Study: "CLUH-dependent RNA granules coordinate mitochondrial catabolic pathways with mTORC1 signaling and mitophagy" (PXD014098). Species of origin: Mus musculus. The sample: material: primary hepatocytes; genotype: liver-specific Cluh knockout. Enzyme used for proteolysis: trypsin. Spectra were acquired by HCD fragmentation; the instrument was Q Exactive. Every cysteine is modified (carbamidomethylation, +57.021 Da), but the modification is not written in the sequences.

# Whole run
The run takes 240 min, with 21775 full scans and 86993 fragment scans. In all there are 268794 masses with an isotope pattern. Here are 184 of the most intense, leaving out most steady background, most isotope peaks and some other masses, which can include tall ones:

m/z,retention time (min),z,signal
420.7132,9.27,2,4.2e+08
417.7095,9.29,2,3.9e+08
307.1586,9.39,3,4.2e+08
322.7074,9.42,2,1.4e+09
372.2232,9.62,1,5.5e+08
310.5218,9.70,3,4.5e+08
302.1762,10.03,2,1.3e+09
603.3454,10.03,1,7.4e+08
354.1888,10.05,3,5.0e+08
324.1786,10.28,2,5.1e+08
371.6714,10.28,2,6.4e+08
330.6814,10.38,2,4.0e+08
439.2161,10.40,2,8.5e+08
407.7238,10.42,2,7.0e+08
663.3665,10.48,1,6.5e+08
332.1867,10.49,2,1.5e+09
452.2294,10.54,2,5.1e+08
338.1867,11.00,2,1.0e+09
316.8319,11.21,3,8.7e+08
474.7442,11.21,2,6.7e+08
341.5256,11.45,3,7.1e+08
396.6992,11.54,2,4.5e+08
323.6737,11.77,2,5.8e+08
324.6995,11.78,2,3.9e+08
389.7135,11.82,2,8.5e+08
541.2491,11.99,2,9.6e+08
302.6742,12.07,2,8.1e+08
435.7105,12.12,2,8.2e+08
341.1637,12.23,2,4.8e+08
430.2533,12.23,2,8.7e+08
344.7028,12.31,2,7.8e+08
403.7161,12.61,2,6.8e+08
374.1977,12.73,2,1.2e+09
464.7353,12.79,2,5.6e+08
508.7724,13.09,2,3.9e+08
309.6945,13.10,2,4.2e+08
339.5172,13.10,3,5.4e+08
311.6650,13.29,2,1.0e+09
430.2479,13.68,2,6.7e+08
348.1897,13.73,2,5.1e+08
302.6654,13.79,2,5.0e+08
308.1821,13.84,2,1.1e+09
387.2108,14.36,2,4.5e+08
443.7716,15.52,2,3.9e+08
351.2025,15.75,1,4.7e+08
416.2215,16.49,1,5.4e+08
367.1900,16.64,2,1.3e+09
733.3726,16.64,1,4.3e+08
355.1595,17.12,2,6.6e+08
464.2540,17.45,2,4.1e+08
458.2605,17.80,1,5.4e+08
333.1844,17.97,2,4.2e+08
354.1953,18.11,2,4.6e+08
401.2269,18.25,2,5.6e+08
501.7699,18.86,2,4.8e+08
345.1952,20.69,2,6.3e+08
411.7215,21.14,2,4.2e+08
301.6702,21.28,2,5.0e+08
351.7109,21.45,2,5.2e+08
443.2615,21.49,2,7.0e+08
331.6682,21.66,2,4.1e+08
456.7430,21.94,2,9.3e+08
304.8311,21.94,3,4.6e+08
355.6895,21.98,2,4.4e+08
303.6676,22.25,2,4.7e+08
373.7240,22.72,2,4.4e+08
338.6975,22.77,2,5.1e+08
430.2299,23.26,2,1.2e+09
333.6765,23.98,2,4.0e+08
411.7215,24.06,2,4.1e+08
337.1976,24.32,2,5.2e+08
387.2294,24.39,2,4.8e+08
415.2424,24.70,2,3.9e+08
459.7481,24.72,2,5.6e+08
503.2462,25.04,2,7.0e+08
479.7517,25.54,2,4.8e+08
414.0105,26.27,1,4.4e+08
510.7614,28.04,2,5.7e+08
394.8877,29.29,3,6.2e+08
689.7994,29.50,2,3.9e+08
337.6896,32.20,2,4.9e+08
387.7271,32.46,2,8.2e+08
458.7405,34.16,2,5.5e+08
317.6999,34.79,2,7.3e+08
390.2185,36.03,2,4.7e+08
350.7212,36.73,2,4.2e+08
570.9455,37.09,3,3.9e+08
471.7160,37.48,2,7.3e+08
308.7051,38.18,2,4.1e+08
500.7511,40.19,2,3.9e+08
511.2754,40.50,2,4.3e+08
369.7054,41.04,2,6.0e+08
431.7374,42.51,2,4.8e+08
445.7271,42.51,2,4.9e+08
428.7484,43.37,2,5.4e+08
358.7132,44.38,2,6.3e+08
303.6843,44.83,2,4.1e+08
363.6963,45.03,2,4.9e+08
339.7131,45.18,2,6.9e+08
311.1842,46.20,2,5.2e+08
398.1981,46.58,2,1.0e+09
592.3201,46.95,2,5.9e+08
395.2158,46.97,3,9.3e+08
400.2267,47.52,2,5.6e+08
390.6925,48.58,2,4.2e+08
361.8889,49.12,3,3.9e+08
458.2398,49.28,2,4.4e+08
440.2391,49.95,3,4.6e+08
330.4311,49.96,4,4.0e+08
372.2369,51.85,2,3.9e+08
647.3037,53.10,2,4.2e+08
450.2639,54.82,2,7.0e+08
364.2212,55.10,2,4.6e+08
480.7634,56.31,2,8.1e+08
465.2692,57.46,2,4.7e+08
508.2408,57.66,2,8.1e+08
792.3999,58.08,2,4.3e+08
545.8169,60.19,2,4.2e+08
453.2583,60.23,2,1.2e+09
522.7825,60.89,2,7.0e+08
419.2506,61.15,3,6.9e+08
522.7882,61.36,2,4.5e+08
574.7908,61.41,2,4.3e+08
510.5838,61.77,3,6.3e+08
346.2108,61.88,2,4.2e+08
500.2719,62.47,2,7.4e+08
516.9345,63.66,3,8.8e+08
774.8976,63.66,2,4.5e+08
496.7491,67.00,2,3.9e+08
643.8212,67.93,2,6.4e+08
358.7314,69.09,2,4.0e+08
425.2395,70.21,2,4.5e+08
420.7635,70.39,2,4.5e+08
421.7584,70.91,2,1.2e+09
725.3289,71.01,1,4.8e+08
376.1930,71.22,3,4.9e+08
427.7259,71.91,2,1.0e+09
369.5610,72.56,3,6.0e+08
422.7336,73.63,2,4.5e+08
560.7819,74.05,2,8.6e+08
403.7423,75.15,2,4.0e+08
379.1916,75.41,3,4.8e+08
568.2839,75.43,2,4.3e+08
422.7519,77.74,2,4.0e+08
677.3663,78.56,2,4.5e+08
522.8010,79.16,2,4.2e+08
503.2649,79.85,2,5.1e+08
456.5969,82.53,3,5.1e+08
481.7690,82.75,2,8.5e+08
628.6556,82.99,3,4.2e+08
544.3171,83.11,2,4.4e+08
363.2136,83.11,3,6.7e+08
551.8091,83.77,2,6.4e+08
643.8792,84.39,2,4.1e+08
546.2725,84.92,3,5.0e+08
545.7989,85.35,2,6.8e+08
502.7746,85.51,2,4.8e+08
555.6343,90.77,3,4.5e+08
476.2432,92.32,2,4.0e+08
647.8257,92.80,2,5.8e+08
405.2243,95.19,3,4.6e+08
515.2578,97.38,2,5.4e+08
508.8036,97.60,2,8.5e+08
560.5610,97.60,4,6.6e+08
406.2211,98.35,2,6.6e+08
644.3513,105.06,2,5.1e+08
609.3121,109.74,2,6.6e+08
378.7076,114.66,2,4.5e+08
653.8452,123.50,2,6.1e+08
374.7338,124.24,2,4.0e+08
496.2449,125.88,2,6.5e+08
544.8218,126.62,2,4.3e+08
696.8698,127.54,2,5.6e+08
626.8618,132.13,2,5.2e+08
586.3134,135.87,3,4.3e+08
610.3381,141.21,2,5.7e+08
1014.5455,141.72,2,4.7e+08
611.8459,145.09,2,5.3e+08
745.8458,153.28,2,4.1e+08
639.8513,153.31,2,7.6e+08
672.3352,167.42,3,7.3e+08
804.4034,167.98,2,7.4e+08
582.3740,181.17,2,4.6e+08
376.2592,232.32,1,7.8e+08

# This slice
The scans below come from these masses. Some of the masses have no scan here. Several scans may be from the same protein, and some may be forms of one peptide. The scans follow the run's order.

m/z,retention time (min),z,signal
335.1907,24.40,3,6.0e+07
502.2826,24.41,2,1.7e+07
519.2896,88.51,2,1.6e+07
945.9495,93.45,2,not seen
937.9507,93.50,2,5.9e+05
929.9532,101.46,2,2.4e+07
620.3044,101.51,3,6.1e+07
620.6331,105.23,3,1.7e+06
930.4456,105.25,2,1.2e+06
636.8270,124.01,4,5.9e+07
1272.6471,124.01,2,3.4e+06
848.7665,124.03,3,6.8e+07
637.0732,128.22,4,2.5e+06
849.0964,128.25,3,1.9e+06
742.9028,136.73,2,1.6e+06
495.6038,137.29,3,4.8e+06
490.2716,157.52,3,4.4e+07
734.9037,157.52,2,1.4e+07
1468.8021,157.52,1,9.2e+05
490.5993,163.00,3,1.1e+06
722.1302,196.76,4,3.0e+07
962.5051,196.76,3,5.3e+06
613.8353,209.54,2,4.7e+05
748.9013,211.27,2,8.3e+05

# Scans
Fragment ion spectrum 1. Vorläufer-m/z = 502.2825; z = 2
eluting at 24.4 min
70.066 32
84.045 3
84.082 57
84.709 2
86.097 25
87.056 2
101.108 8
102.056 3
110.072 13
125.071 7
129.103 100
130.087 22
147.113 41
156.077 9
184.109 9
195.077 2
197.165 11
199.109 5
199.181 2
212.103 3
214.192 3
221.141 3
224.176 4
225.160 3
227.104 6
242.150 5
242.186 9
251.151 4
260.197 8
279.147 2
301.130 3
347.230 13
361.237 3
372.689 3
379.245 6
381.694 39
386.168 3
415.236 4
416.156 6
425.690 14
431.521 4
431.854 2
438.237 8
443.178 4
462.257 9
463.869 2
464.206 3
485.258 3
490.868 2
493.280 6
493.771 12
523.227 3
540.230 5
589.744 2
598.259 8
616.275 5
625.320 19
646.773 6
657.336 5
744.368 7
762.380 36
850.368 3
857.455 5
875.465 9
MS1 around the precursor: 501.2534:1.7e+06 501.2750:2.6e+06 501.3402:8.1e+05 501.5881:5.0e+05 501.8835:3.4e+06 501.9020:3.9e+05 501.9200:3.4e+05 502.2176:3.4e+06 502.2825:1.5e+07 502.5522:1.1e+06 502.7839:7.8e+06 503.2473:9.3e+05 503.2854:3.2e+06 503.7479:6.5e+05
Best candidate: KIHYDSIK
Posterior probability: 99%
From: Dimethylglycine dehydrogenase, mitochondrial (Dmgdh, Q9DBT9)
Interpreted peaks: 129.103 is y1-H2O, 84.082 is K-NH3 immonium, 147.113 is y1, 381.694 is y6(2+), 762.380 is y6, 86.097 is L/I immonium, 130.087 is y1-NH3, 625.320 is y5, 110.072 is H immonium, 347.230 is y3, 493.771 is prec-NH3(2+), 242.186 is b2, 875.465 is y7, 462.257 is y4, 101.108 is a1, 260.197 is y2, 438.237 is y7(2+), 744.368 is b6, 379.245 is b3, 493.280 is prec-H2O(2+), 416.156 is int(HYD), 657.336 is b5, 857.455 is b7, 224.176 is b2-H2O, 251.151 is int(IH), 372.689 is b6(2+), 301.130 is int(HY), 225.160 is b2-NH3, 361.237 is b3-H2O, 214.192 is a2

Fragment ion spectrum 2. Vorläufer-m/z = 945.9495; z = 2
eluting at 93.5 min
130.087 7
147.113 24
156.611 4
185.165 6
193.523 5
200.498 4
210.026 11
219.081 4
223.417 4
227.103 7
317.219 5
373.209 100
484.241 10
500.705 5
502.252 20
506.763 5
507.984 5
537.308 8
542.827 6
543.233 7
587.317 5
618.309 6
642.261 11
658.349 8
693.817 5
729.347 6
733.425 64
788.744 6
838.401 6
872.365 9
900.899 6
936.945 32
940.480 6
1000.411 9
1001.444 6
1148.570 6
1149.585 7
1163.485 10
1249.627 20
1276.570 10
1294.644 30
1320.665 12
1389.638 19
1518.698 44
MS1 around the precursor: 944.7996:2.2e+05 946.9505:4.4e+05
Best candidate: TNW[+31.9898]HATEQYIIEPEK
Posterior probability: 85%
From: Dimethylglycine dehydrogenase, mitochondrial (Dmgdh, Q9DBT9)
Interpreted peaks: 373.209 is y3, 1518.698 is b12, 936.945 is prec-H2O(2+), 147.113 is y1, 1249.627 is y10, 502.252 is y4, 1389.638 is b11, 1320.665 is y11, 642.261 is b5, 484.241 is y4-H2O, 1276.570 is b10, 1163.485 is b9, 1000.411 is b8, 872.365 is b7, 227.103 is int(EP), 130.087 is y1-NH3, 838.401 is y13(2+), 1148.570 is y9, 500.705 is b8(2+)

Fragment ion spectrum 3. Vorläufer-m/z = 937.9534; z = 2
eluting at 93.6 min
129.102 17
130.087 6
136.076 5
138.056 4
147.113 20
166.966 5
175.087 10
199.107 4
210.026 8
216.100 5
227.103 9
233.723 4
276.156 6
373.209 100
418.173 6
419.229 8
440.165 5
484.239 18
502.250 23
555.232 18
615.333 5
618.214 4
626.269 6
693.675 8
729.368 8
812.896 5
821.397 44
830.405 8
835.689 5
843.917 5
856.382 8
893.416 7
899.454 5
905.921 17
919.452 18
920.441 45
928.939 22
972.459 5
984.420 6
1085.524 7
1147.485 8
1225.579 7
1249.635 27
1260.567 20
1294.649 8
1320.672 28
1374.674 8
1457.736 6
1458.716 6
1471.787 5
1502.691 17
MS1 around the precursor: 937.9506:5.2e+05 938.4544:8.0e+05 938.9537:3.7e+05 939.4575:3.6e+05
Relative to scan 2, the neutral mass is about 15.99 Da lighter. Recurring here: scan 2's y1, y3, y4, y10 and y11. Moved by the same mass: that scan's b5 to 626.269, b8 to 984.420, b9 to 1147.485, b10 to 1260.567, b12 to 1502.691.
Best candidate: TNW[+15.9949]HATEQYIIEPEK
Posterior probability: 90%
From: Dimethylglycine dehydrogenase, mitochondrial (Dmgdh, Q9DBT9)
Interpreted peaks: 373.209 is y3, 821.397 is y13-H2O(2+), 1320.672 is y11, 1249.635 is y10, 502.250 is y4, 928.939 is prec-H2O(2+), 1260.567 is b10, 147.113 is y1, 484.239 is y4-H2O, 555.232 is b4, 129.102 is y1-H2O, 1502.691 is b12, 227.103 is int(EP), 830.405 is y13(2+), 856.382 is b14-NH3(2+), 729.368 is y12(2+), 1147.485 is b9, 418.173 is b3, 130.087 is y1-NH3, 276.156 is y2, 1457.736 is y12, 984.420 is b8, 626.269 is b5, 136.076 is Y immonium, 216.100 is b2, 615.333 is y5, 199.107 is int(EP-CO)

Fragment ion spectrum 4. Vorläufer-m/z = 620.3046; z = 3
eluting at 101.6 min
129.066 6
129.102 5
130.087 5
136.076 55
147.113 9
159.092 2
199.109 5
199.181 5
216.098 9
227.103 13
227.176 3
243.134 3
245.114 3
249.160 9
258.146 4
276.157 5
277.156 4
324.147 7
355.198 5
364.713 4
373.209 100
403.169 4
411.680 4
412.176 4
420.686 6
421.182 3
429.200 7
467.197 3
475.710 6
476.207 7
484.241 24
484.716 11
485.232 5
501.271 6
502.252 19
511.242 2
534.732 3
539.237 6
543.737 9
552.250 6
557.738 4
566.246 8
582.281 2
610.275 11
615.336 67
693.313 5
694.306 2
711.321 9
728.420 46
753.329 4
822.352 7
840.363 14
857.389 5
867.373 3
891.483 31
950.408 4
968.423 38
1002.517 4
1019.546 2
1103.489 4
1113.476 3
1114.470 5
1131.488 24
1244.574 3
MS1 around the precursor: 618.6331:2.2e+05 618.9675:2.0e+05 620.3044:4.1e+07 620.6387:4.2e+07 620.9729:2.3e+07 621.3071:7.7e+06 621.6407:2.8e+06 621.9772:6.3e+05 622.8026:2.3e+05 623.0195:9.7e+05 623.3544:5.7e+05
Against scan 3, this peptide measures about 16.00 Da lighter. The peaks in common include that scan's b2, y1, y2, y3, y4 and y5. Moved by the same mass: that scan's b4 to 539.237, b5 to 610.275, b8 to 968.423, b9 to 1131.488, b10 to 1244.574.
Best candidate: TNWHATEQYIIEPEK
Posterior probability: 99%
From: Dimethylglycine dehydrogenase, mitochondrial (Dmgdh, Q9DBT9)
Interpreted peaks: 373.209 is y3, 615.336 is y5, 136.076 is Y immonium, 728.420 is y6, 968.423 is b8, 891.483 is y7, 484.241 is y4-H2O, 1131.488 is b9, 502.252 is y4, 840.363 is b7, 227.103 is int(EP), 484.716 is b8(2+), 610.275 is b5, 249.160 is int(YI-CO), 147.113 is y1, 711.321 is b6, 216.098 is b2, 566.246 is b9(2+), 822.352 is b7-H2O, 476.207 is b8-NH3(2+), 324.147 is int(WH), 420.686 is b7(2+), 539.237 is b4, 475.710 is b8-H2O(2+), 501.271 is y8-H2O(2+), 199.181 is int(II-CO), 276.157 is y2, 130.087 is y1-NH3, 355.198 is y3-H2O, 1114.470 is b9-NH3, 129.102 is y1-H2O, 199.109 is int(EP-CO), 693.313 is b6-H2O, 1002.517 is y8-NH3, 557.738 is b9-NH3(2+), 950.408 is b8-H2O, 258.146 is y2-H2O, 411.680 is b7-H2O(2+), 1103.489 is a9, 412.176 is b7-NH3(2+), 277.156 is int(YI), 364.713 is y6(2+), 243.134 is int(IE), 1113.476 is b9-H2O, 227.176 is int(II), 1244.574 is b10, 511.242 is a4, 582.281 is a5, 159.092 is W immonium, 1019.546 is y8

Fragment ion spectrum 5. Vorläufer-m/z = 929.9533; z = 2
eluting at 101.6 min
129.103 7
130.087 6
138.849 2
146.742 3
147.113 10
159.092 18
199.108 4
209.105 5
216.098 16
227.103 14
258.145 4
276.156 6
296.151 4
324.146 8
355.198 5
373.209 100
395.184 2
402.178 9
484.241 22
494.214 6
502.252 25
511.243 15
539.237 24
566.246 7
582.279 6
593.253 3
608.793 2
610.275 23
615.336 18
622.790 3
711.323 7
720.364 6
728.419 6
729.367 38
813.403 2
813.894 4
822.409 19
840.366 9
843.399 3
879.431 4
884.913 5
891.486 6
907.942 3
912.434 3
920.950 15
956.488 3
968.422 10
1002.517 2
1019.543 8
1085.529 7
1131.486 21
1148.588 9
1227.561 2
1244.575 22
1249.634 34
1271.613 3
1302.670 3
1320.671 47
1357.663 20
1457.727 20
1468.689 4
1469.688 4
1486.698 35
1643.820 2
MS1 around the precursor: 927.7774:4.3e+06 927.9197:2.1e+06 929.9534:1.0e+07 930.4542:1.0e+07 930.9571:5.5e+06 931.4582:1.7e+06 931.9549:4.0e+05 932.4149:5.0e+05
The same neutral mass as scan 4, at another charge and at about the same time. Shared peaks include that scan's y1, y2, y3, y4, y5, y6, y7 and y8.
Best candidate: TNWHATEQYIIEPEK
Posterior probability: 99%
From: Dimethylglycine dehydrogenase, mitochondrial (Dmgdh, Q9DBT9)
Interpreted peaks: 373.209 is y3, 1320.671 is y11, 729.367 is y12(2+), 1486.698 is b12, 1249.634 is y10, 502.252 is y4, 539.237 is b4, 610.275 is b5, 1244.575 is b10, 484.241 is y4-H2O, 1131.486 is b9, 1457.727 is y12, 1357.663 is b11, 822.409 is y13(2+), 159.092 is W immonium, 615.336 is y5, 216.098 is b2, 920.950 is prec-H2O(2+), 511.243 is a4, 227.103 is int(EP), 147.113 is y1, 968.422 is b8, 1148.588 is y9, 402.178 is b3, 840.366 is b7, 324.146 is int(WH), 1019.543 is y8, 566.246 is b9(2+), 129.103 is y1-H2O, 711.323 is b6, 276.156 is y2, 891.486 is y7, 728.419 is y6, 582.279 is a5, 720.364 is y12-H2O(2+), 130.087 is y1-NH3, 355.198 is y3-H2O, 209.105 is int(HA), 258.145 is y2-H2O, 813.894 is y13-NH3(2+), 296.151 is int(WH-CO), 879.431 is y14(2+), 199.108 is int(EP-CO), 1469.688 is b12-H2O isotope, 1468.689 is b12-H2O, 1302.670 is y11-H2O, 622.790 is b10(2+), 593.253 is b5-NH3, 395.184 is int(WHA), 1643.820 is y13, 813.403 is y13-H2O(2+), 1002.517 is y8-NH3

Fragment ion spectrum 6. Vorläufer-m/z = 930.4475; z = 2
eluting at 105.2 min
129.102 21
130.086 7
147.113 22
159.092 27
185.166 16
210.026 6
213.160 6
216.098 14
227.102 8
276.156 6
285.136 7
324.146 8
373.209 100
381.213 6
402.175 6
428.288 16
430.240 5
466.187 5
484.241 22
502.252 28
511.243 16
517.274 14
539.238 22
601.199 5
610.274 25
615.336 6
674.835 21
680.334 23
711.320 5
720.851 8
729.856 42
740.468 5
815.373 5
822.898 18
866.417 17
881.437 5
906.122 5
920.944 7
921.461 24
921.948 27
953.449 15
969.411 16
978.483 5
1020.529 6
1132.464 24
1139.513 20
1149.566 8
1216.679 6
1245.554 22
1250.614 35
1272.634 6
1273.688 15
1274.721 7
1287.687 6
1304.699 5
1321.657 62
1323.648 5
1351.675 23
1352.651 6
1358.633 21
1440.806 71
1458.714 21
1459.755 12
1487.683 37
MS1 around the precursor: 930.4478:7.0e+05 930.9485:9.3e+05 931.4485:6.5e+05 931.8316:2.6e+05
Compared with scan 5, this peptide measures about 0.99 Da heavier. The peaks in common include scan 5's b4, b5, b6, y1, y2, y3, y4 and y5. Shifted by that mass: scan 5's b8 to 969.411, b9 to 1132.464, b10 to 1245.554, b11 to 1358.633, b12 to 1487.683.
Best candidate: TNWHATEQ[+0.9840]YIIEPEK
Posterior probability: 99%
From: Dimethylglycine dehydrogenase, mitochondrial (Dmgdh, Q9DBT9)
Interpreted peaks: 373.209 is y3, 1321.657 is y11, 729.856 is y12(2+), 1487.683 is b12, 1250.614 is y10, 502.252 is y4, 159.092 is W immonium, 610.274 is b5, 1132.464 is b9, 484.241 is y4-H2O, 147.113 is y1, 1245.554 is b10, 539.238 is b4, 1358.633 is b11, 1458.714 is y12, 129.102 is y1-H2O, 822.898 is y13(2+), 969.411 is b8, 511.243 is a4, 216.098 is b2, 1149.566 is y9, 720.851 is y12-H2O(2+), 227.102 is int(EP), 324.146 is int(WH), 130.086 is y1-NH3, 615.336 is y5, 1020.529 is y8, 402.175 is b3, 276.156 is y2, 711.320 is b6

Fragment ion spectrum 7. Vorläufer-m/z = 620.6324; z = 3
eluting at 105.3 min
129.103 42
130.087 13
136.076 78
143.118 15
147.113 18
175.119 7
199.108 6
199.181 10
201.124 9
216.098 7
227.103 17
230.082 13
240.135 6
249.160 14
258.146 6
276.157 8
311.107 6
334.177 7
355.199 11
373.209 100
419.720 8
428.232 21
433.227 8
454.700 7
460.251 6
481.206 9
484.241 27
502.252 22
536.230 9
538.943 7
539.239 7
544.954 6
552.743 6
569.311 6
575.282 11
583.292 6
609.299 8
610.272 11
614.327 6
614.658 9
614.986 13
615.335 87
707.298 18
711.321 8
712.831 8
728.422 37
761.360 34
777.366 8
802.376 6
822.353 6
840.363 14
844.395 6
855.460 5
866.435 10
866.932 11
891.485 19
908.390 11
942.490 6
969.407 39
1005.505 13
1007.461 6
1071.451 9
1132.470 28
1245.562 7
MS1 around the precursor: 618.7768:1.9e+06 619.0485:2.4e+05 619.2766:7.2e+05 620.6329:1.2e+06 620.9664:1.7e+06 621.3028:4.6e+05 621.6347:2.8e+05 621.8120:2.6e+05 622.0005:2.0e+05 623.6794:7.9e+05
Same neutral mass as scan 6, at another charge and at about the same time. Recurring here: scan 6's b8, b9, b10, y1, y2, y3, y4 and y5.
Best candidate: TNWHATEQ[+0.9840]YIIEPEK
Posterior probability: 99%
From: Dimethylglycine dehydrogenase, mitochondrial (Dmgdh, Q9DBT9)
Interpreted peaks: 373.209 is y3, 615.335 is y5, 136.076 is Y immonium, 129.103 is y1-H2O, 969.407 is b8, 728.422 is y6, 1132.470 is b9, 484.241 is y4-H2O, 502.252 is y4, 891.485 is y7, 147.113 is y1, 227.103 is int(EP), 840.363 is b7, 130.087 is y1-NH3, 610.272 is b5, 355.199 is y3-H2O, 575.282 is y9(2+), 276.157 is y2, 711.321 is b6, 539.239 is b4, 1245.562 is b10, 216.098 is b2, 822.353 is b7-H2O, 199.108 is int(EP-CO), 258.146 is y2-H2O

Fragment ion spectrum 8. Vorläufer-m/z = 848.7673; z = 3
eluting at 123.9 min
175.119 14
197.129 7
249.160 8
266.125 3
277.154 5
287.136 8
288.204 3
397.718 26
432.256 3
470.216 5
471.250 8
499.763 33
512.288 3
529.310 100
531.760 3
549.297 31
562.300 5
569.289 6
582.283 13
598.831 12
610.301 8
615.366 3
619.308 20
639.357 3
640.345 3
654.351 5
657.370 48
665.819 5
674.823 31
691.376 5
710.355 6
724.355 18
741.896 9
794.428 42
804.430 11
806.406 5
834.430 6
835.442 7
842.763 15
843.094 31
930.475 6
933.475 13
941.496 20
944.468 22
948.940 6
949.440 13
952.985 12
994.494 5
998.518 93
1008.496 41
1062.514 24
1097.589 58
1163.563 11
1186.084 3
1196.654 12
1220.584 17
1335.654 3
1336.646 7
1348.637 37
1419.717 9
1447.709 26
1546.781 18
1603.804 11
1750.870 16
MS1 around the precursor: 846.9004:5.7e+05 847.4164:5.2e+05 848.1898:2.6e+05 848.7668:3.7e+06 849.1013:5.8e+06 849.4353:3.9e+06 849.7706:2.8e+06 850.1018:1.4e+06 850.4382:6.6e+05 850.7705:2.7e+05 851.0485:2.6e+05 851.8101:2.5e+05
Best candidate: LYERLEEETGQVVGFHQPGSIR
Posterior probability: 99%
From: Dimethylglycine dehydrogenase, mitochondrial (Dmgdh, Q9DBT9)
Interpreted peaks: 529.310 is y5, 998.518 is y9, 1097.589 is y10, 657.370 is y6, 794.428 is y7, 1008.496 is b17(2+), 1348.637 is b11, 499.763 is y9(2+), 843.094 is prec-NH3(3+), 674.823 is b11(2+), 549.297 is y10(2+), 397.718 is y7(2+), 1447.709 is b12, 1062.514 is b8, 944.468 is b16(2+), 941.496 is y8, 724.355 is b12(2+), 1546.781 is b13, 1220.584 is b10, 1750.870 is b15, 842.763 is prec-H2O(3+), 175.119 is y1, 933.475 is b7, 582.283 is b9(2+), 598.831 is y11(2+), 1196.654 is y11, 804.430 is b6, 1163.563 is b9, 1603.804 is b14, 741.896 is y14(2+), 1419.717 is a12, 471.250 is y8(2+), 287.136 is int(TGQ), 249.160 is a2, 665.819 is b11-H2O(2+), 654.351 is y12-NH3(2+), 562.300 is b4, 277.154 is b2, 470.216 is int(GFHQ), 691.376 is y13(2+), 640.345 is y6-NH3, 266.125 is int(HQ), 639.357 is y6-H2O, 531.760 is b8(2+), 432.256 is y4, 288.204 is y2, 512.288 is y5-NH3

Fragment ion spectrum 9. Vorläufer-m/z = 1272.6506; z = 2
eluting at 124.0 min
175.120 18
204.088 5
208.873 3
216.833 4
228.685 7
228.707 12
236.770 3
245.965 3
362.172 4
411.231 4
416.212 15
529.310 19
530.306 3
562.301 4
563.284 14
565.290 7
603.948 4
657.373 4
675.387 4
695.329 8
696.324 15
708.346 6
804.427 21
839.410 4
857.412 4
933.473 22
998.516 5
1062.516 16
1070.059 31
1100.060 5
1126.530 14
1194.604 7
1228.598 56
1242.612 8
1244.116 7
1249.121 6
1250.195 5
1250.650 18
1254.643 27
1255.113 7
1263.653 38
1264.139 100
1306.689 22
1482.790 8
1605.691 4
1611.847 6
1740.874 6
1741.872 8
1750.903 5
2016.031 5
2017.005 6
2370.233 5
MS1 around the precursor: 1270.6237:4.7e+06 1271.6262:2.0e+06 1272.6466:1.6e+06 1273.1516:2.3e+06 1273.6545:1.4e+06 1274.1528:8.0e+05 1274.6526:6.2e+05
The same neutral mass as scan 8, at another charge and at about the same time. The peaks in common include that scan's b4, b6, b7, b8, y1, y5, y6 and y9.
Best candidate: LYERLEEETGQVVGFHQPGSIR
Posterior probability: 90%
From: Dimethylglycine dehydrogenase, mitochondrial (Dmgdh, Q9DBT9)
Interpreted peaks: 1264.139 is prec-NH3(2+), 1263.653 is prec-H2O(2+), 1070.059 is y19(2+), 933.473 is b7, 804.427 is b6, 529.310 is y5, 175.120 is y1, 1062.516 is b8, 1482.790 is y14, 1741.872 is y16 isotope, 1611.847 is y15, 1740.874 is y16, 998.516 is y9, 675.387 is b5, 657.373 is y6, 562.301 is b4

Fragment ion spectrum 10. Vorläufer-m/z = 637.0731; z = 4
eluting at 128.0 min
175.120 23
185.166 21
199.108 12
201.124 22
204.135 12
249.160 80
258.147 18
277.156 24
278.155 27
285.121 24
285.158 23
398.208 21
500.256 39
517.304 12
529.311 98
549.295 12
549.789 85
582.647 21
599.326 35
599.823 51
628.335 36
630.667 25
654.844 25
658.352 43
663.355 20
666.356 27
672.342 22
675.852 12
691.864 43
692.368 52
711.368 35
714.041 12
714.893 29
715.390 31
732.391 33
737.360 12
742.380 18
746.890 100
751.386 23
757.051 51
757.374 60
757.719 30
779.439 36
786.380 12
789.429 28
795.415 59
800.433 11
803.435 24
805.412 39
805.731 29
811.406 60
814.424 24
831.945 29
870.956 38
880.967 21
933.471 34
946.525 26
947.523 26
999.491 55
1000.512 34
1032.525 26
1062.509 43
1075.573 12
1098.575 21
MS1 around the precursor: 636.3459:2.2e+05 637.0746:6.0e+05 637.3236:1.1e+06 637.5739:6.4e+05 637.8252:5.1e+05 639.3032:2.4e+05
Compared with scan 9, this peptide measures about 0.98 Da heavier. The peaks in common include that scan's b7, b8, y1 and y5. Shifted by that mass: that scan's y6 to 658.352.
Best candidate: LYERLEEETGQVVGFHQ[+0.9840]PGSIR
Posterior probability: 99%
From: Dimethylglycine dehydrogenase, mitochondrial (Dmgdh, Q9DBT9)
Interpreted peaks: 529.311 is y5, 549.789 is y10(2+), 249.160 is a2, 811.406 is y21(3+), 795.415 is y7, 692.368 is y13(2+) isotope, 757.051 is y20(3+), 599.823 is y11(2+) isotope, 691.864 is y13(2+), 1062.509 is b8, 658.352 is y6, 500.256 is y9(2+), 599.326 is y11(2+), 933.471 is b7, 654.844 is y12-NH3(2+), 277.156 is b2, 285.158 is int(GQV), 175.120 is y1, 201.124 is int(SI), 398.208 is y7(2+), 1098.575 is y10, 663.355 is y12(2+), 258.147 is int(GSI), 742.380 is y14(2+), 714.041 is y19(3+)

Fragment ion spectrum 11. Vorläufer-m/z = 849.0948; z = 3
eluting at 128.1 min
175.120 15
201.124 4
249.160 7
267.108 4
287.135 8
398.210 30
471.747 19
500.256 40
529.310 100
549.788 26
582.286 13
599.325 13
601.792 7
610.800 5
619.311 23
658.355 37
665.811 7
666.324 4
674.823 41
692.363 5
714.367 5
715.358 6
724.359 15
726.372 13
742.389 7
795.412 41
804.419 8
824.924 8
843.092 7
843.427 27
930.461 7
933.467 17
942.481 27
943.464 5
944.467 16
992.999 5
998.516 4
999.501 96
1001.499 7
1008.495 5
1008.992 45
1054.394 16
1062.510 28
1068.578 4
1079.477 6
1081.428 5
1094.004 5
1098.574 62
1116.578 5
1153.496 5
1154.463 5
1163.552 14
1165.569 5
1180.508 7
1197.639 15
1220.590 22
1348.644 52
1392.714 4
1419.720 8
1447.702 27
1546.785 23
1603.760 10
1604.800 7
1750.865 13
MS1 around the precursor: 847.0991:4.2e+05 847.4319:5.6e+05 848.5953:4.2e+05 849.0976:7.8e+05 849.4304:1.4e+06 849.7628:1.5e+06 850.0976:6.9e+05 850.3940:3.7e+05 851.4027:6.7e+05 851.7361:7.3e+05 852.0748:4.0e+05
Same neutral mass as scan 10, at another charge and at about the same time. Shared peaks include scan 10's y6, y7, y7(2+), y9(2+), y10, y10(2+), y11(2+) and y14(2+).
Best candidate: LYERLEEETGQVVGFHQ[+0.9840]PGSIR
Posterior probability: 99%
From: Dimethylglycine dehydrogenase, mitochondrial (Dmgdh, Q9DBT9)
Interpreted peaks: 529.310 is y5, 999.501 is y9, 1098.574 is y10, 1348.644 is b11, 1008.992 is b17(2+), 674.823 is b11(2+), 795.412 is y7, 500.256 is y9(2+), 658.355 is y6, 398.210 is y7(2+), 1062.510 is b8, 843.427 is prec-NH3(3+), 1447.702 is b12, 942.481 is y8, 549.788 is y10(2+), 1546.785 is b13, 1220.590 is b10, 471.747 is y8(2+), 933.467 is b7, 944.467 is b16(2+), 1197.639 is y11, 724.359 is b12(2+), 175.120 is y1, 1163.552 is b9, 582.286 is b9(2+), 599.325 is y11(2+), 1750.865 is b15, 804.419 is b6, 287.135 is int(TGQ), 1419.720 is a12, 665.811 is b11-H2O(2+), 601.792 is b10-H2O(2+), 843.092 is prec-H2O(3+), 249.160 is a2, 742.389 is y14(2+), 715.358 is b12-H2O(2+), 610.800 is b10(2+), 201.124 is int(SI), 267.108 is int(HQ[+0.9840])

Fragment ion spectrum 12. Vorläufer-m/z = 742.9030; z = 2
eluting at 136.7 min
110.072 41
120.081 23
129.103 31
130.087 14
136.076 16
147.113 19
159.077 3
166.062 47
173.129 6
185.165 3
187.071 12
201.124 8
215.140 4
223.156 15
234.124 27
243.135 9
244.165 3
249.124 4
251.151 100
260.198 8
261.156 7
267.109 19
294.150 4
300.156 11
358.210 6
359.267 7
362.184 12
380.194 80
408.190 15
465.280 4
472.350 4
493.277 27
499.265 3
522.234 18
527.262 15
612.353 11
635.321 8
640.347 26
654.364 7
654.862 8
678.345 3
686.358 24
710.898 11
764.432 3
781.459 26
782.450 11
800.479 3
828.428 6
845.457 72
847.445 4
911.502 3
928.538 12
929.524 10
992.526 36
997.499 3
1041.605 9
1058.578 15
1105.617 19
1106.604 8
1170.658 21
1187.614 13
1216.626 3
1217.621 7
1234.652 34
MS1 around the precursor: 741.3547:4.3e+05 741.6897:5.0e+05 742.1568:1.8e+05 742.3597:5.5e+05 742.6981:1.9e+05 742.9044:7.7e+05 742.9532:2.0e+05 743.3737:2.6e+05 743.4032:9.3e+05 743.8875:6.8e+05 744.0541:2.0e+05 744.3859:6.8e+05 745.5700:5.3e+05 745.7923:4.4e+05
Best candidate: IHELFPLLNM[+15.9949]NK
Posterior probability: 99%
From: Dimethylglycine dehydrogenase, mitochondrial (Dmgdh, Q9DBT9)
Interpreted peaks: 251.151 is b2, 380.194 is b3, 845.457 is y7, 110.072 is H immonium, 992.526 is y8, 1234.652 is y10, 129.103 is y1-H2O, 493.277 is b4, 640.347 is b5, 781.459 is y7-CH4SO, 686.358 is y11(2+), 120.081 is F immonium, 1170.658 is y10-CH4SO, 267.109 is int(HE), 147.113 is y1, 1105.617 is y9, 522.234 is y4, 408.190 is y3, 223.156 is a2, 527.262 is int(HELF), 130.087 is y1-NH3, 362.184 is b3-H2O, 710.898 is prec-CH4SO(2+), 612.353 is a5, 1041.605 is y9-CH4SO, 243.135 is int(EL), 635.321 is y5, 654.862 is y11-CH4SO(2+) isotope, 261.156 is y2, 654.364 is y11-CH4SO(2+), 1217.621 is y10-NH3, 828.428 is y7-NH3, 358.210 is int(LFP), 215.140 is int(EL-CO), 465.280 is a4

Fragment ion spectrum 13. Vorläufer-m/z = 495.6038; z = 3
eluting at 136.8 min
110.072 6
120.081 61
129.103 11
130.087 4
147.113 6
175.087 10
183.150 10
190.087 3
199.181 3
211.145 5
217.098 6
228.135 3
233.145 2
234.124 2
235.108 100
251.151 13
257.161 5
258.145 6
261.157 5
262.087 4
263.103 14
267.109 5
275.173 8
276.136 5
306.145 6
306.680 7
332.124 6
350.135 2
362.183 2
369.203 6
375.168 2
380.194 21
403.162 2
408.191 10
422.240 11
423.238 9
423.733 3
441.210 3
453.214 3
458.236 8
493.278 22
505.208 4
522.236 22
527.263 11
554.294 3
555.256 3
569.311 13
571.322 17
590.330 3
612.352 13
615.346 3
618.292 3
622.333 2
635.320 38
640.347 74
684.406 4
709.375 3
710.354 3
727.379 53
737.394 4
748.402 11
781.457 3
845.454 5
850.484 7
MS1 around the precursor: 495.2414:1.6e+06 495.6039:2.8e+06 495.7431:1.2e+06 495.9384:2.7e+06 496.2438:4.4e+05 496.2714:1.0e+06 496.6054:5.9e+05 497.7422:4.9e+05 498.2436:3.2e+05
The same neutral mass as scan 12, at another charge and at about the same time. The peaks in common include that scan's b4, b5, y1, y2, y3, y4, y5 and y7.
Best candidate: IHELFPLLNM[+15.9949]NK
Posterior probability: 99%
From: Dimethylglycine dehydrogenase, mitochondrial (Dmgdh, Q9DBT9)
Interpreted peaks: 640.347 is b5, 120.081 is F immonium, 635.320 is y5, 522.236 is y4, 493.278 is b4, 380.194 is b3, 571.322 is y5-CH4SO, 612.352 is a5, 251.151 is b2, 748.402 is y6, 129.103 is y1-H2O, 527.263 is int(HELF), 408.191 is y3, 183.150 is int(PL-CO), 458.236 is y4-CH4SO, 850.484 is b7, 110.072 is H immonium, 369.203 is b6(2+), 147.113 is y1, 845.454 is y7, 261.157 is y2, 211.145 is int(PL), 267.109 is int(HE), 684.406 is y6-CH4SO, 130.087 is y1-NH3, 737.394 is b6, 262.087 is int(NM[+15.9949]), 505.208 is y4-NH3, 781.457 is y7-CH4SO, 618.292 is y5-NH3, 228.135 is int(LN), 362.183 is b3-H2O, 375.168 is int(LNM[+15.9949]), 622.333 is b5-H2O

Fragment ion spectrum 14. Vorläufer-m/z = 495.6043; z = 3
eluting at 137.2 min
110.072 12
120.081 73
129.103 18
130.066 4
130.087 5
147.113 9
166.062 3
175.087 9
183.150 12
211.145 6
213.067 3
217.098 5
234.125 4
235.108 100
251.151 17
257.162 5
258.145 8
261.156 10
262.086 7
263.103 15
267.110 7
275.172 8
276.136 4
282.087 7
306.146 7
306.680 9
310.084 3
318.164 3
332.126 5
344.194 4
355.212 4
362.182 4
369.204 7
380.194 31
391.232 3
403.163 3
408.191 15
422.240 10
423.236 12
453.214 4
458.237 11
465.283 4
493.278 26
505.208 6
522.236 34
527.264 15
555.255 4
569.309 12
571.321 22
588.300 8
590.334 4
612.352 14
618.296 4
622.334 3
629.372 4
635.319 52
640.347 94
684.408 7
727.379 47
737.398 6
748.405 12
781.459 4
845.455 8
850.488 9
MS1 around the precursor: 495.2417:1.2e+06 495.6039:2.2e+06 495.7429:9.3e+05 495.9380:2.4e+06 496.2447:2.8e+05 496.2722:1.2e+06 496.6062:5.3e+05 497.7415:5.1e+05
Same neutral mass as scan 12, in a different charge state. Shared peaks include scan 12's b4, b5, y1, y2, y3, y4, y5 and y7.
Best candidate: IHELFPLLNM[+15.9949]NK
Posterior probability: 99%
From: Dimethylglycine dehydrogenase, mitochondrial (Dmgdh, Q9DBT9)
Interpreted peaks: 640.347 is b5, 120.081 is F immonium, 635.319 is y5, 522.236 is y4, 380.194 is b3, 493.278 is b4, 571.321 is y5-CH4SO, 129.103 is y1-H2O, 251.151 is b2, 408.191 is y3, 527.264 is int(HELF), 612.352 is a5, 423.236 is y7(2+), 748.405 is y6, 110.072 is H immonium, 183.150 is int(PL-CO), 458.237 is y4-CH4SO, 261.156 is y2, 850.488 is b7, 147.113 is y1, 845.455 is y7, 684.408 is y6-CH4SO, 369.204 is b6(2+), 262.086 is int(NM[+15.9949]), 267.110 is int(HE), 505.208 is y4-NH3, 737.398 is b6, 211.145 is int(PL), 130.087 is y1-NH3, 781.459 is y7-CH4SO, 618.296 is y5-NH3, 344.194 is y3-CH4SO, 465.283 is a4, 362.182 is b3-H2O, 622.334 is b5-H2O, 318.164 is y5(2+), 391.232 is y7-CH4SO(2+)

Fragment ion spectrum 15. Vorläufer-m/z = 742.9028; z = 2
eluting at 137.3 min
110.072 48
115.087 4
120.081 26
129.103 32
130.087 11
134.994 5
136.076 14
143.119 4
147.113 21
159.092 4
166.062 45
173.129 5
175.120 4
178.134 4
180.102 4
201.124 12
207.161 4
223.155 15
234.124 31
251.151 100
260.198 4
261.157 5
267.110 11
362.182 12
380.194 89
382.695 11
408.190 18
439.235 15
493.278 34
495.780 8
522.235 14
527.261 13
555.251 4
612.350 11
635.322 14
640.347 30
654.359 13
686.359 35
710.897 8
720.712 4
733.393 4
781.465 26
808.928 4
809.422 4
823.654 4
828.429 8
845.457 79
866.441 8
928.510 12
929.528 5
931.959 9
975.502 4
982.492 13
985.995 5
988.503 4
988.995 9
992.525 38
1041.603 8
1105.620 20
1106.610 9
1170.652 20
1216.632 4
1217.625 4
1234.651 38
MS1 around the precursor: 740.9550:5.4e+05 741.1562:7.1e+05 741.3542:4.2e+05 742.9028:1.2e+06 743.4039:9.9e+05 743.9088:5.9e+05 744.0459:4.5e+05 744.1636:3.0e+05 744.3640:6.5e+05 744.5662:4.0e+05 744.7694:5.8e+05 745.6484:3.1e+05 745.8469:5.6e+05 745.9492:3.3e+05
The same neutral mass as scan 14, at another charge and at about the same time. Shared peaks include that scan's b4, b5, y1, y2, y3, y4, y5 and y7.
Best candidate: IHELFPLLNM[+15.9949]NK
Posterior probability: 99%
From: Dimethylglycine dehydrogenase, mitochondrial (Dmgdh, Q9DBT9)
Interpreted peaks: 251.151 is b2, 380.194 is b3, 845.457 is y7, 110.072 is H immonium, 992.525 is y8, 1234.651 is y10, 686.359 is y11(2+), 493.278 is b4, 129.103 is y1-H2O, 640.347 is b5, 120.081 is F immonium, 147.113 is y1, 1105.620 is y9, 1170.652 is y10-CH4SO, 408.190 is y3, 223.155 is a2, 522.235 is y4, 635.322 is y5, 527.261 is int(HELF), 654.359 is y11-CH4SO(2+), 362.182 is b3-H2O, 612.350 is a5, 267.110 is int(HE), 130.087 is y1-NH3, 828.429 is y7-NH3, 261.157 is y2, 1217.625 is y10-NH3, 975.502 is y8-NH3, 1216.632 is y10-H2O

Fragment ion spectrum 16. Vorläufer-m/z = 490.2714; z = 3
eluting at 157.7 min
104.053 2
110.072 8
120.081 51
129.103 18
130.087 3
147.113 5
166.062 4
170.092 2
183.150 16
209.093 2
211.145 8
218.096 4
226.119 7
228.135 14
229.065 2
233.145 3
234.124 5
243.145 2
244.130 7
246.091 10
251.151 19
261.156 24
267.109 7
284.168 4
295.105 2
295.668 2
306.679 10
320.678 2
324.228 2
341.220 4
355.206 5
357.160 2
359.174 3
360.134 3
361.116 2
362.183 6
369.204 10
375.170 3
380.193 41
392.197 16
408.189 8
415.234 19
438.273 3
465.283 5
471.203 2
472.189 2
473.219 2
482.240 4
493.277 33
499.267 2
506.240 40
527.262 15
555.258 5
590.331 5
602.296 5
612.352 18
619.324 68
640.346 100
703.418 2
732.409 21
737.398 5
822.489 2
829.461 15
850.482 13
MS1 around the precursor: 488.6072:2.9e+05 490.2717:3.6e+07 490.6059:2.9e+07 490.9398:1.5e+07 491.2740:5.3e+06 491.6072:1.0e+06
Against scan 13, the neutral mass is about 16.00 Da lighter. Recurring here: scan 13's b3, b4, b5, b6, b6(2+), b7, y1 and y2. Moved by the same mass: that scan's y3 to 392.197, y4 to 506.240, y5 to 619.324, y6 to 732.409, y7 to 829.461.
Best candidate: IHELFPLLNMNK
Posterior probability: 99%
From: Dimethylglycine dehydrogenase, mitochondrial (Dmgdh, Q9DBT9)
Interpreted peaks: 640.346 is b5, 619.324 is y5, 120.081 is F immonium, 380.193 is b3, 506.240 is y4, 493.277 is b4, 261.156 is y2, 732.409 is y6, 251.151 is b2, 415.234 is y7(2+), 612.352 is a5, 129.103 is y1-H2O, 392.197 is y3, 183.150 is int(PL-CO), 527.262 is int(HELF), 829.461 is y7, 228.135 is int(LN), 850.482 is b7, 369.204 is b6(2+), 246.091 is int(NM), 110.072 is H immonium, 211.145 is int(PL), 244.130 is y2-NH3, 267.109 is int(HE), 362.183 is b3-H2O, 737.398 is b6, 147.113 is y1, 602.296 is y5-NH3, 465.283 is a4, 218.096 is int(NM-CO), 341.220 is int(LLN), 438.273 is int(PLLN), 359.174 is int(LNM), 360.134 is int(NMN), 130.087 is y1-NH3, 375.170 is y3-NH3, 822.489 is a7, 473.219 is int(LNMN), 320.678 is b5(2+), 243.145 is y2-H2O, 324.228 is int(PLL), 104.053 is M immonium

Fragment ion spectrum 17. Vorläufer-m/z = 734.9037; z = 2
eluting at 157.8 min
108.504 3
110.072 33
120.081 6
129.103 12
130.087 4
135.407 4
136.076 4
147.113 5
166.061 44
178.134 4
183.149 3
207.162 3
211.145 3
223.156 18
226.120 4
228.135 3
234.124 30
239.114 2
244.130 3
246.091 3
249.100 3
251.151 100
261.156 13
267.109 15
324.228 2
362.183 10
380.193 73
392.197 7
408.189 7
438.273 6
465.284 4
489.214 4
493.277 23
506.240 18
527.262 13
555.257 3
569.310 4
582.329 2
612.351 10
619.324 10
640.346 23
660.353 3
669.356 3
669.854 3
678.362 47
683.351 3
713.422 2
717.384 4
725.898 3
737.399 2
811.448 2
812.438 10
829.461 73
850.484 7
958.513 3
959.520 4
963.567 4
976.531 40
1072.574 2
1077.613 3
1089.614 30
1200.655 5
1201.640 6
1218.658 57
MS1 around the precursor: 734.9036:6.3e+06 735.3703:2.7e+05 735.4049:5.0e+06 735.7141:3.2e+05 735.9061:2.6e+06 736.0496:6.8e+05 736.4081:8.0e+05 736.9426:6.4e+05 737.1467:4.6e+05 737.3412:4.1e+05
The same neutral mass as scan 16, at another charge and at about the same time. The peaks in common include scan 16's b6, b7, y1, y2, y3, y4, y5 and y7.
Best candidate: IHELFPLLNMNK
Posterior probability: 99%
From: Dimethylglycine dehydrogenase, mitochondrial (Dmgdh, Q9DBT9)
Interpreted peaks: 251.151 is b2, 380.193 is b3, 829.461 is y7, 1218.658 is y10, 678.362 is y11(2+), 976.531 is y8, 110.072 is H immonium, 1089.614 is y9, 493.277 is b4, 640.346 is b5, 223.156 is a2, 506.240 is y4, 267.109 is int(HE), 527.262 is int(HELF), 261.156 is y2, 129.103 is y1-H2O, 619.324 is y5, 612.351 is a5, 812.438 is y7-NH3, 362.183 is b3-H2O, 850.484 is b7, 392.197 is y3, 438.273 is int(PLLN), 120.081 is F immonium, 1201.640 is y10-NH3, 1200.655 is y10-H2O, 147.113 is y1, 963.567 is b8, 130.087 is y1-NH3, 465.284 is a4, 569.310 is int(PLLNM), 489.214 is y4-NH3, 725.898 is prec-H2O(2+), 228.135 is int(LN), 249.100 is int(HE-H2O), 1077.613 is b9, 683.351 is int(PLLNMN), 211.145 is int(PL), 669.854 is y11-NH3(2+), 246.091 is int(NM), 244.130 is y2-NH3, 183.149 is int(PL-CO), 669.356 is y11-H2O(2+), 737.399 is b6, 324.228 is int(PLL), 239.114 is int(HE-CO)

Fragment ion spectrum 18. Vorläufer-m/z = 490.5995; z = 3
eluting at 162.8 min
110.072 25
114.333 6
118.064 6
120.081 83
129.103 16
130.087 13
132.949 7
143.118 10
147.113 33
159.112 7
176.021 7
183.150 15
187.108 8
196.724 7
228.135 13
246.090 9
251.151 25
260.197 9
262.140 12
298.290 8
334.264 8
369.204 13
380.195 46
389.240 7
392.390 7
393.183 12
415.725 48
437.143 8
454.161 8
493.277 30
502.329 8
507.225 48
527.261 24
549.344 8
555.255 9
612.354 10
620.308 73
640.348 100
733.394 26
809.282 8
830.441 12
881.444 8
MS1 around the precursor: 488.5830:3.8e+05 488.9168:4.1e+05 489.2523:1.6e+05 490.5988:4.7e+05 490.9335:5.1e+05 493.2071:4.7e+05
Compared with scan 17, the neutral mass is about 0.98 Da heavier. Recurring here: scan 17's b2, b3, b4, b5 and y1. Moved by the same mass: that scan's y2 to 262.140, y3 to 393.183, y4 to 507.225, y5 to 620.308, y7 to 830.441.
Best candidate: IHELFPLLNMN[+0.9840]K
Posterior probability: 98%
From: Dimethylglycine dehydrogenase, mitochondrial (Dmgdh, Q9DBT9)
Interpreted peaks: 640.348 is b5, 120.081 is F immonium, 620.308 is y5, 415.725 is y7(2+), 507.225 is y4, 380.195 is b3, 147.113 is y1, 493.277 is b4, 733.394 is y6, 251.151 is b2, 110.072 is H immonium, 527.261 is int(HELF), 129.103 is y1-H2O, 369.204 is b6(2+), 228.135 is int(LN), 130.087 is y1-NH3, 262.140 is y2, 830.441 is y7, 393.183 is y3, 612.354 is a5, 246.090 is int(NM)

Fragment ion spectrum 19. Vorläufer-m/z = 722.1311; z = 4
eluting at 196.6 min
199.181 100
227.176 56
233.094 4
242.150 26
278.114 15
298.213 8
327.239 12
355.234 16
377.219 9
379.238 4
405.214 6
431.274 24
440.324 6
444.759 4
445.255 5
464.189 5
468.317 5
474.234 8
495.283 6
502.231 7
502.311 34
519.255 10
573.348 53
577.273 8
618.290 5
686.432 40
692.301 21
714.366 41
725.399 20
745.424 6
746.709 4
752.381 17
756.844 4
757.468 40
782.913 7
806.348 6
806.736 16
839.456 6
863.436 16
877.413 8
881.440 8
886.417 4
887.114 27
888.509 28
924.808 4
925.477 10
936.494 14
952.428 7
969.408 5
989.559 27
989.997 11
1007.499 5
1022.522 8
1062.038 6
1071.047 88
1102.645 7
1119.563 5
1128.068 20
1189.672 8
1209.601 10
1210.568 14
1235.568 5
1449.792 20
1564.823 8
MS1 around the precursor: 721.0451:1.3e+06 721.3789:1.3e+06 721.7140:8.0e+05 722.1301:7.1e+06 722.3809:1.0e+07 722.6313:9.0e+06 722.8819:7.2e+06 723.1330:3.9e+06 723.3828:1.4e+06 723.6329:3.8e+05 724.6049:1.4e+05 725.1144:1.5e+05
Best candidate: ILAGLYNPGDGHIDPYSLTMALAAGARK
Posterior probability: 99%
From: Dimethylglycine dehydrogenase, mitochondrial (Dmgdh, Q9DBT9)
Interpreted peaks: 199.181 is a2, 1071.047 is y21(2+), 227.176 is b2, 573.348 is y6, 714.366 is y21(3+), 757.468 is y8, 686.432 is y7, 502.311 is y5, 888.509 is y9, 887.114 is y26(3+), 989.559 is y10, 242.150 is int(LAG), 431.274 is y4, 1449.792 is y14, 1128.068 is y22(2+), 725.399 is y14(2+), 752.381 is y22(3+), 355.234 is b4, 863.436 is y25(3+), 806.736 is y23(3+), 278.114 is int(YN), 936.494 is y18(2+), 327.239 is a4, 1209.601 is y23(2+), 1564.823 is y15, 1189.672 is y12, 1022.522 is y20(2+), 577.273 is int(PGDGHI), 298.213 is b3, 1102.645 is y11, 782.913 is y15(2+), 745.424 is b7, 440.324 is a5, 405.214 is int(AGLY), 1062.038 is y21-H2O(2+), 839.456 is y16(2+), 495.283 is y10(2+), 1119.563 is y22-NH3(2+), 468.317 is b5, 464.189 is int(PGDGH), 379.238 is y8(2+), 444.759 is y9(2+), 924.808 is y27(3+), 233.094 is int(TM)

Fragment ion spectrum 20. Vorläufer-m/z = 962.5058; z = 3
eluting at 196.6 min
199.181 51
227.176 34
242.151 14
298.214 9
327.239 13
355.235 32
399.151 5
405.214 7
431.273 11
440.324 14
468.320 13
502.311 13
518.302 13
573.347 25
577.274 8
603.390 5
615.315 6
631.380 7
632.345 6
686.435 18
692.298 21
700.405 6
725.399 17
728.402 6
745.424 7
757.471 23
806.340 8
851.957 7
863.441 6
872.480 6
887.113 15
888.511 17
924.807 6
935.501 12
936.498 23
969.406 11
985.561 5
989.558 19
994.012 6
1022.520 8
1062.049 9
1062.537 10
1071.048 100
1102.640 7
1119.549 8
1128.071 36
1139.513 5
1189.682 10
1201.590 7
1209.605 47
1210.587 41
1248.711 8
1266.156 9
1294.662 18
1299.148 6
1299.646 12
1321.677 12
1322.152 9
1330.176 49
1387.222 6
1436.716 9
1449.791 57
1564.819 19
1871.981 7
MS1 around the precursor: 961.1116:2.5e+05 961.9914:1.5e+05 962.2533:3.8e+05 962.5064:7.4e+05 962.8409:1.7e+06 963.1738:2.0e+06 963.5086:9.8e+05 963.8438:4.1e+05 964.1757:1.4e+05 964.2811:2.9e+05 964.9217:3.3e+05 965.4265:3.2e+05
Same neutral mass as scan 19, at another charge and at about the same time. The peaks in common include scan 19's y18(2+), y20(2+), y21(2+), y22(2+), y23(2+), y25(3+), y26(3+) and y27(3+).
Best candidate: ILAGLYNPGDGHIDPYSLTMALAAGARK
Posterior probability: 99%
From: Dimethylglycine dehydrogenase, mitochondrial (Dmgdh, Q9DBT9)
Interpreted peaks: 1071.048 is y21(2+), 1449.791 is y14, 199.181 is a2, 1330.176 is y26(2+), 1209.605 is y23(2+), 1128.071 is y22(2+), 227.176 is b2, 355.235 is b4, 573.347 is y6, 757.471 is y8, 936.498 is y18(2+), 1564.819 is y15, 989.558 is y10, 686.435 is y7, 1294.662 is y25(2+), 888.511 is y9, 725.399 is y14(2+), 887.113 is y26(3+), 440.324 is a5, 242.151 is int(LAG), 502.311 is y5, 327.239 is a4, 468.320 is b5, 1321.677 is b13, 431.273 is y4, 1062.537 is y21-NH3(2+), 1189.682 is y12, 1266.156 is y24(2+), 1436.716 is b14, 298.214 is b3, 1062.049 is y21-H2O(2+), 1119.549 is y22-NH3(2+), 577.274 is int(PGDGHI), 1022.520 is y20(2+), 1871.981 is y18, 1102.640 is y11, 745.424 is b7, 631.380 is b6, 405.214 is int(AGLY), 924.807 is y27(3+), 863.441 is y25(3+), 994.012 is y19(2+), 728.402 is b7-NH3, 603.390 is a6

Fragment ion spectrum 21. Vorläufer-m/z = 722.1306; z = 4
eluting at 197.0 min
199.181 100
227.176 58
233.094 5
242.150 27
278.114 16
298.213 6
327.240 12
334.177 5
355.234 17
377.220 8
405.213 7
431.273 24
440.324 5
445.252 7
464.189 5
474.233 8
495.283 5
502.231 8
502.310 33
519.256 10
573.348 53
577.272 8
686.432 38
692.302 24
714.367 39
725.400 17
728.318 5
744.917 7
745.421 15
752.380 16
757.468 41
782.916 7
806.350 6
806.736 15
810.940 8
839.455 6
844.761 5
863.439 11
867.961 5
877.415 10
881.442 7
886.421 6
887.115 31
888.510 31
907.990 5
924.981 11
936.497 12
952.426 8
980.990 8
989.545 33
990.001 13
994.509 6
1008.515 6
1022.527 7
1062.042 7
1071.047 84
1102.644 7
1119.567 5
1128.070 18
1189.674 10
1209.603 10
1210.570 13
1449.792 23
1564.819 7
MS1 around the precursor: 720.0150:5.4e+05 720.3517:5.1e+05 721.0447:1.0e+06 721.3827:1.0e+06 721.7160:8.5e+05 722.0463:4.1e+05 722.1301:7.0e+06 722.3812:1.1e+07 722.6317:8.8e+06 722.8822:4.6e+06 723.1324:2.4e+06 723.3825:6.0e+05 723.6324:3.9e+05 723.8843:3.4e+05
Same precursor as scan 19 and at about the same time. The peaks in common include that scan's y21(2+), y21(3+), y22(2+), y22(3+), y23(2+), y23(3+), y25(3+) and y26(3+).
Best candidate: ILAGLYNPGDGHIDPYSLTMALAAGARK
Posterior probability: 99%
From: Dimethylglycine dehydrogenase, mitochondrial (Dmgdh, Q9DBT9)
Interpreted peaks: 199.181 is a2, 1071.047 is y21(2+), 227.176 is b2, 573.348 is y6, 757.468 is y8, 714.367 is y21(3+), 686.432 is y7, 502.310 is y5, 887.115 is y26(3+), 888.510 is y9, 242.150 is int(LAG), 431.273 is y4, 1449.792 is y14, 1128.070 is y22(2+), 355.234 is b4, 725.400 is y14(2+), 752.380 is y22(3+), 278.114 is int(YN), 745.421 is b7, 806.736 is y23(3+), 936.497 is y18(2+), 327.240 is a4, 863.439 is y25(3+), 1209.603 is y23(2+), 1189.674 is y12, 577.272 is int(PGDGHI), 782.916 is y15(2+), 1564.819 is y15, 1022.527 is y20(2+), 1102.644 is y11, 405.213 is int(AGLY), 1062.042 is y21-H2O(2+), 298.213 is b3, 839.455 is y16(2+), 334.177 is int(GLY), 907.990 is y17(2+), 233.094 is int(TM), 495.283 is y10(2+), 464.189 is int(PGDGH)

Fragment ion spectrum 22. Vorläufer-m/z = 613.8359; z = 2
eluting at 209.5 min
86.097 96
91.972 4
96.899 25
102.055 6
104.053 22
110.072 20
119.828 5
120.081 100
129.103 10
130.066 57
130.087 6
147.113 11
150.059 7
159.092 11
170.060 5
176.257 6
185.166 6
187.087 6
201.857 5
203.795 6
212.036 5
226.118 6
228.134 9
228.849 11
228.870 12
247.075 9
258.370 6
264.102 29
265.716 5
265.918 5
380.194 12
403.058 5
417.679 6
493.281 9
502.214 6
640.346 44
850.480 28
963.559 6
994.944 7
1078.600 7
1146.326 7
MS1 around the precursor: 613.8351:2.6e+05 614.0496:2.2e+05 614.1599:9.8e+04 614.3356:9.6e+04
Relative to scan 16, this peptide measures about 242.14 Da lighter. Shared peaks include scan 16's b3, b4, b5 and b7. Moved by the same mass: scan 16's y3 to 150.059 (y1 here), y4 to 264.102 (y2 here).
Best candidate: IHELFPLLNM
Posterior probability: 99%
From: Dimethylglycine dehydrogenase, mitochondrial (Dmgdh, Q9DBT9)
Interpreted peaks: 120.081 is F immonium, 86.097 is L/I immonium, 640.346 is b5, 264.102 is y2, 850.480 is b7, 104.053 is M immonium, 110.072 is H immonium, 380.194 is b3, 247.075 is y2-NH3, 493.281 is b4, 228.134 is int(LN), 150.059 is y1, 963.559 is b8, 102.055 is E immonium

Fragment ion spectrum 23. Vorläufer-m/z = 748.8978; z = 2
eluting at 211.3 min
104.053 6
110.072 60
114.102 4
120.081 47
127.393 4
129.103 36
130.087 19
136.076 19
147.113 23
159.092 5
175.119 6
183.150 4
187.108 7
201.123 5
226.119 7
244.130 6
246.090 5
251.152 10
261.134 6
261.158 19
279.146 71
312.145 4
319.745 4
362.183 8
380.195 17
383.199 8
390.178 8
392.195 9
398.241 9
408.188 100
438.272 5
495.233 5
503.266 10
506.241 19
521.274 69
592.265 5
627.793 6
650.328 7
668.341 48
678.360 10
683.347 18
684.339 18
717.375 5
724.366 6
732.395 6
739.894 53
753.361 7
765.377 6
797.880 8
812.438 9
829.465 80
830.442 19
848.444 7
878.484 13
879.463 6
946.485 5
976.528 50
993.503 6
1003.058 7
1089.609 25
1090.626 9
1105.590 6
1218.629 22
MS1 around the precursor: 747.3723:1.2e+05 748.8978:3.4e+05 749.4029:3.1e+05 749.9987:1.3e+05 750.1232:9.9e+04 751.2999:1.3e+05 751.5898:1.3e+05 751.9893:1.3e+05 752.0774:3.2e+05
Against scan 17, this peptide measures about 27.99 Da heavier. Recurring here: that scan's y1, y2, y3, y4, y7, y8, y9 and y11(2+). Moved by the same mass: that scan's b2 to 279.146, b3 to 408.188, b4 to 521.274, b5 to 668.341, b7 to 878.484.
Best candidate: [+27.9949]-IHELFPLLNMNK
Posterior probability: 90%
From: Dimethylglycine dehydrogenase, mitochondrial (Dmgdh, Q9DBT9)
Interpreted peaks: 408.188 is b3, 829.465 is y7, 279.146 is b2, 521.274 is b4, 110.072 is H immonium, 739.894 is prec-H2O(2+), 976.528 is y8, 668.341 is b5, 120.081 is F immonium, 129.103 is y1-H2O, 1089.609 is y9, 147.113 is y1, 1218.629 is b10-H2O, 261.158 is y2, 130.087 is y1-NH3, 506.241 is y4, 380.195 is a3, 878.484 is b7, 503.266 is b4-H2O, 251.152 is a2, 678.360 is y11(2+), 812.438 is y7-NH3, 392.195 is y3, 390.178 is b3-H2O, 383.199 is b6(2+), 650.328 is b5-H2O, 104.053 is M immonium, 244.130 is y2-NH3, 1105.590 is b9, 261.134 is b2-H2O, 732.395 is y6, 438.272 is int(PLLN), 246.090 is int(NM)

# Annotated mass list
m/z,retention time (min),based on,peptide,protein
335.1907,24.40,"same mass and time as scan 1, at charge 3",KIHYDSIK,Dmgdh
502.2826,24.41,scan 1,KIHYDSIK,Dmgdh
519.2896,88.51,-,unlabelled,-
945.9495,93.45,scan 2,TNW[+31.9898]HATEQYIIEPEK,Dmgdh
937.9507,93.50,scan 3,TNW[+15.9949]HATEQYIIEPEK,Dmgdh
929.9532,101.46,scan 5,TNWHATEQYIIEPEK,Dmgdh
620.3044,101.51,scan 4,TNWHATEQYIIEPEK,Dmgdh
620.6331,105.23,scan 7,TNWHATEQ[+0.9840]YIIEPEK,Dmgdh
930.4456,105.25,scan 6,TNWHATEQ[+0.9840]YIIEPEK,Dmgdh
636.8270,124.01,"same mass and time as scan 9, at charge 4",LYERLEEETGQVVGFHQPGSIR,Dmgdh
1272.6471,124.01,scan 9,LYERLEEETGQVVGFHQPGSIR,Dmgdh
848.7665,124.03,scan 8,LYERLEEETGQVVGFHQPGSIR,Dmgdh
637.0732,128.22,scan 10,LYERLEEETGQVVGFHQ[+0.9840]PGSIR,Dmgdh
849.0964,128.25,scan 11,LYERLEEETGQVVGFHQ[+0.9840]PGSIR,Dmgdh
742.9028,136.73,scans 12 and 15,IHELFPLLNM[+15.9949]NK,Dmgdh
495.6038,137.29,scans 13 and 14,IHELFPLLNM[+15.9949]NK,Dmgdh
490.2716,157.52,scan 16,IHELFPLLNMNK,Dmgdh
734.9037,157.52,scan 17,IHELFPLLNMNK,Dmgdh
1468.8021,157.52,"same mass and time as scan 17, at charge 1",IHELFPLLNMNK,Dmgdh
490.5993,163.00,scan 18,IHELFPLLNMN[+0.9840]K,Dmgdh
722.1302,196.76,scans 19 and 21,ILAGLYNPGDGHIDPYSLTMALAAGARK,Dmgdh
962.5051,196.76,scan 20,ILAGLYNPGDGHIDPYSLTMALAAGARK,Dmgdh
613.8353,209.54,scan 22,IHELFPLLNM,Dmgdh
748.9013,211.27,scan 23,[+27.9949]-IHELFPLLNMNK,Dmgdh

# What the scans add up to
- Scans 1, 2, 3, 4, 5, 6, 7, 8, 9, 10, 11, 12, 13, 14, 15, 16, 17, 18, 19, 20, 21, 22 and 23: 6 peptides of Dimethylglycine dehydrogenase, mitochondrial (Dmgdh, Q9DBT9). These scans cover residues 100-129 and 147-201 of its 869 residues.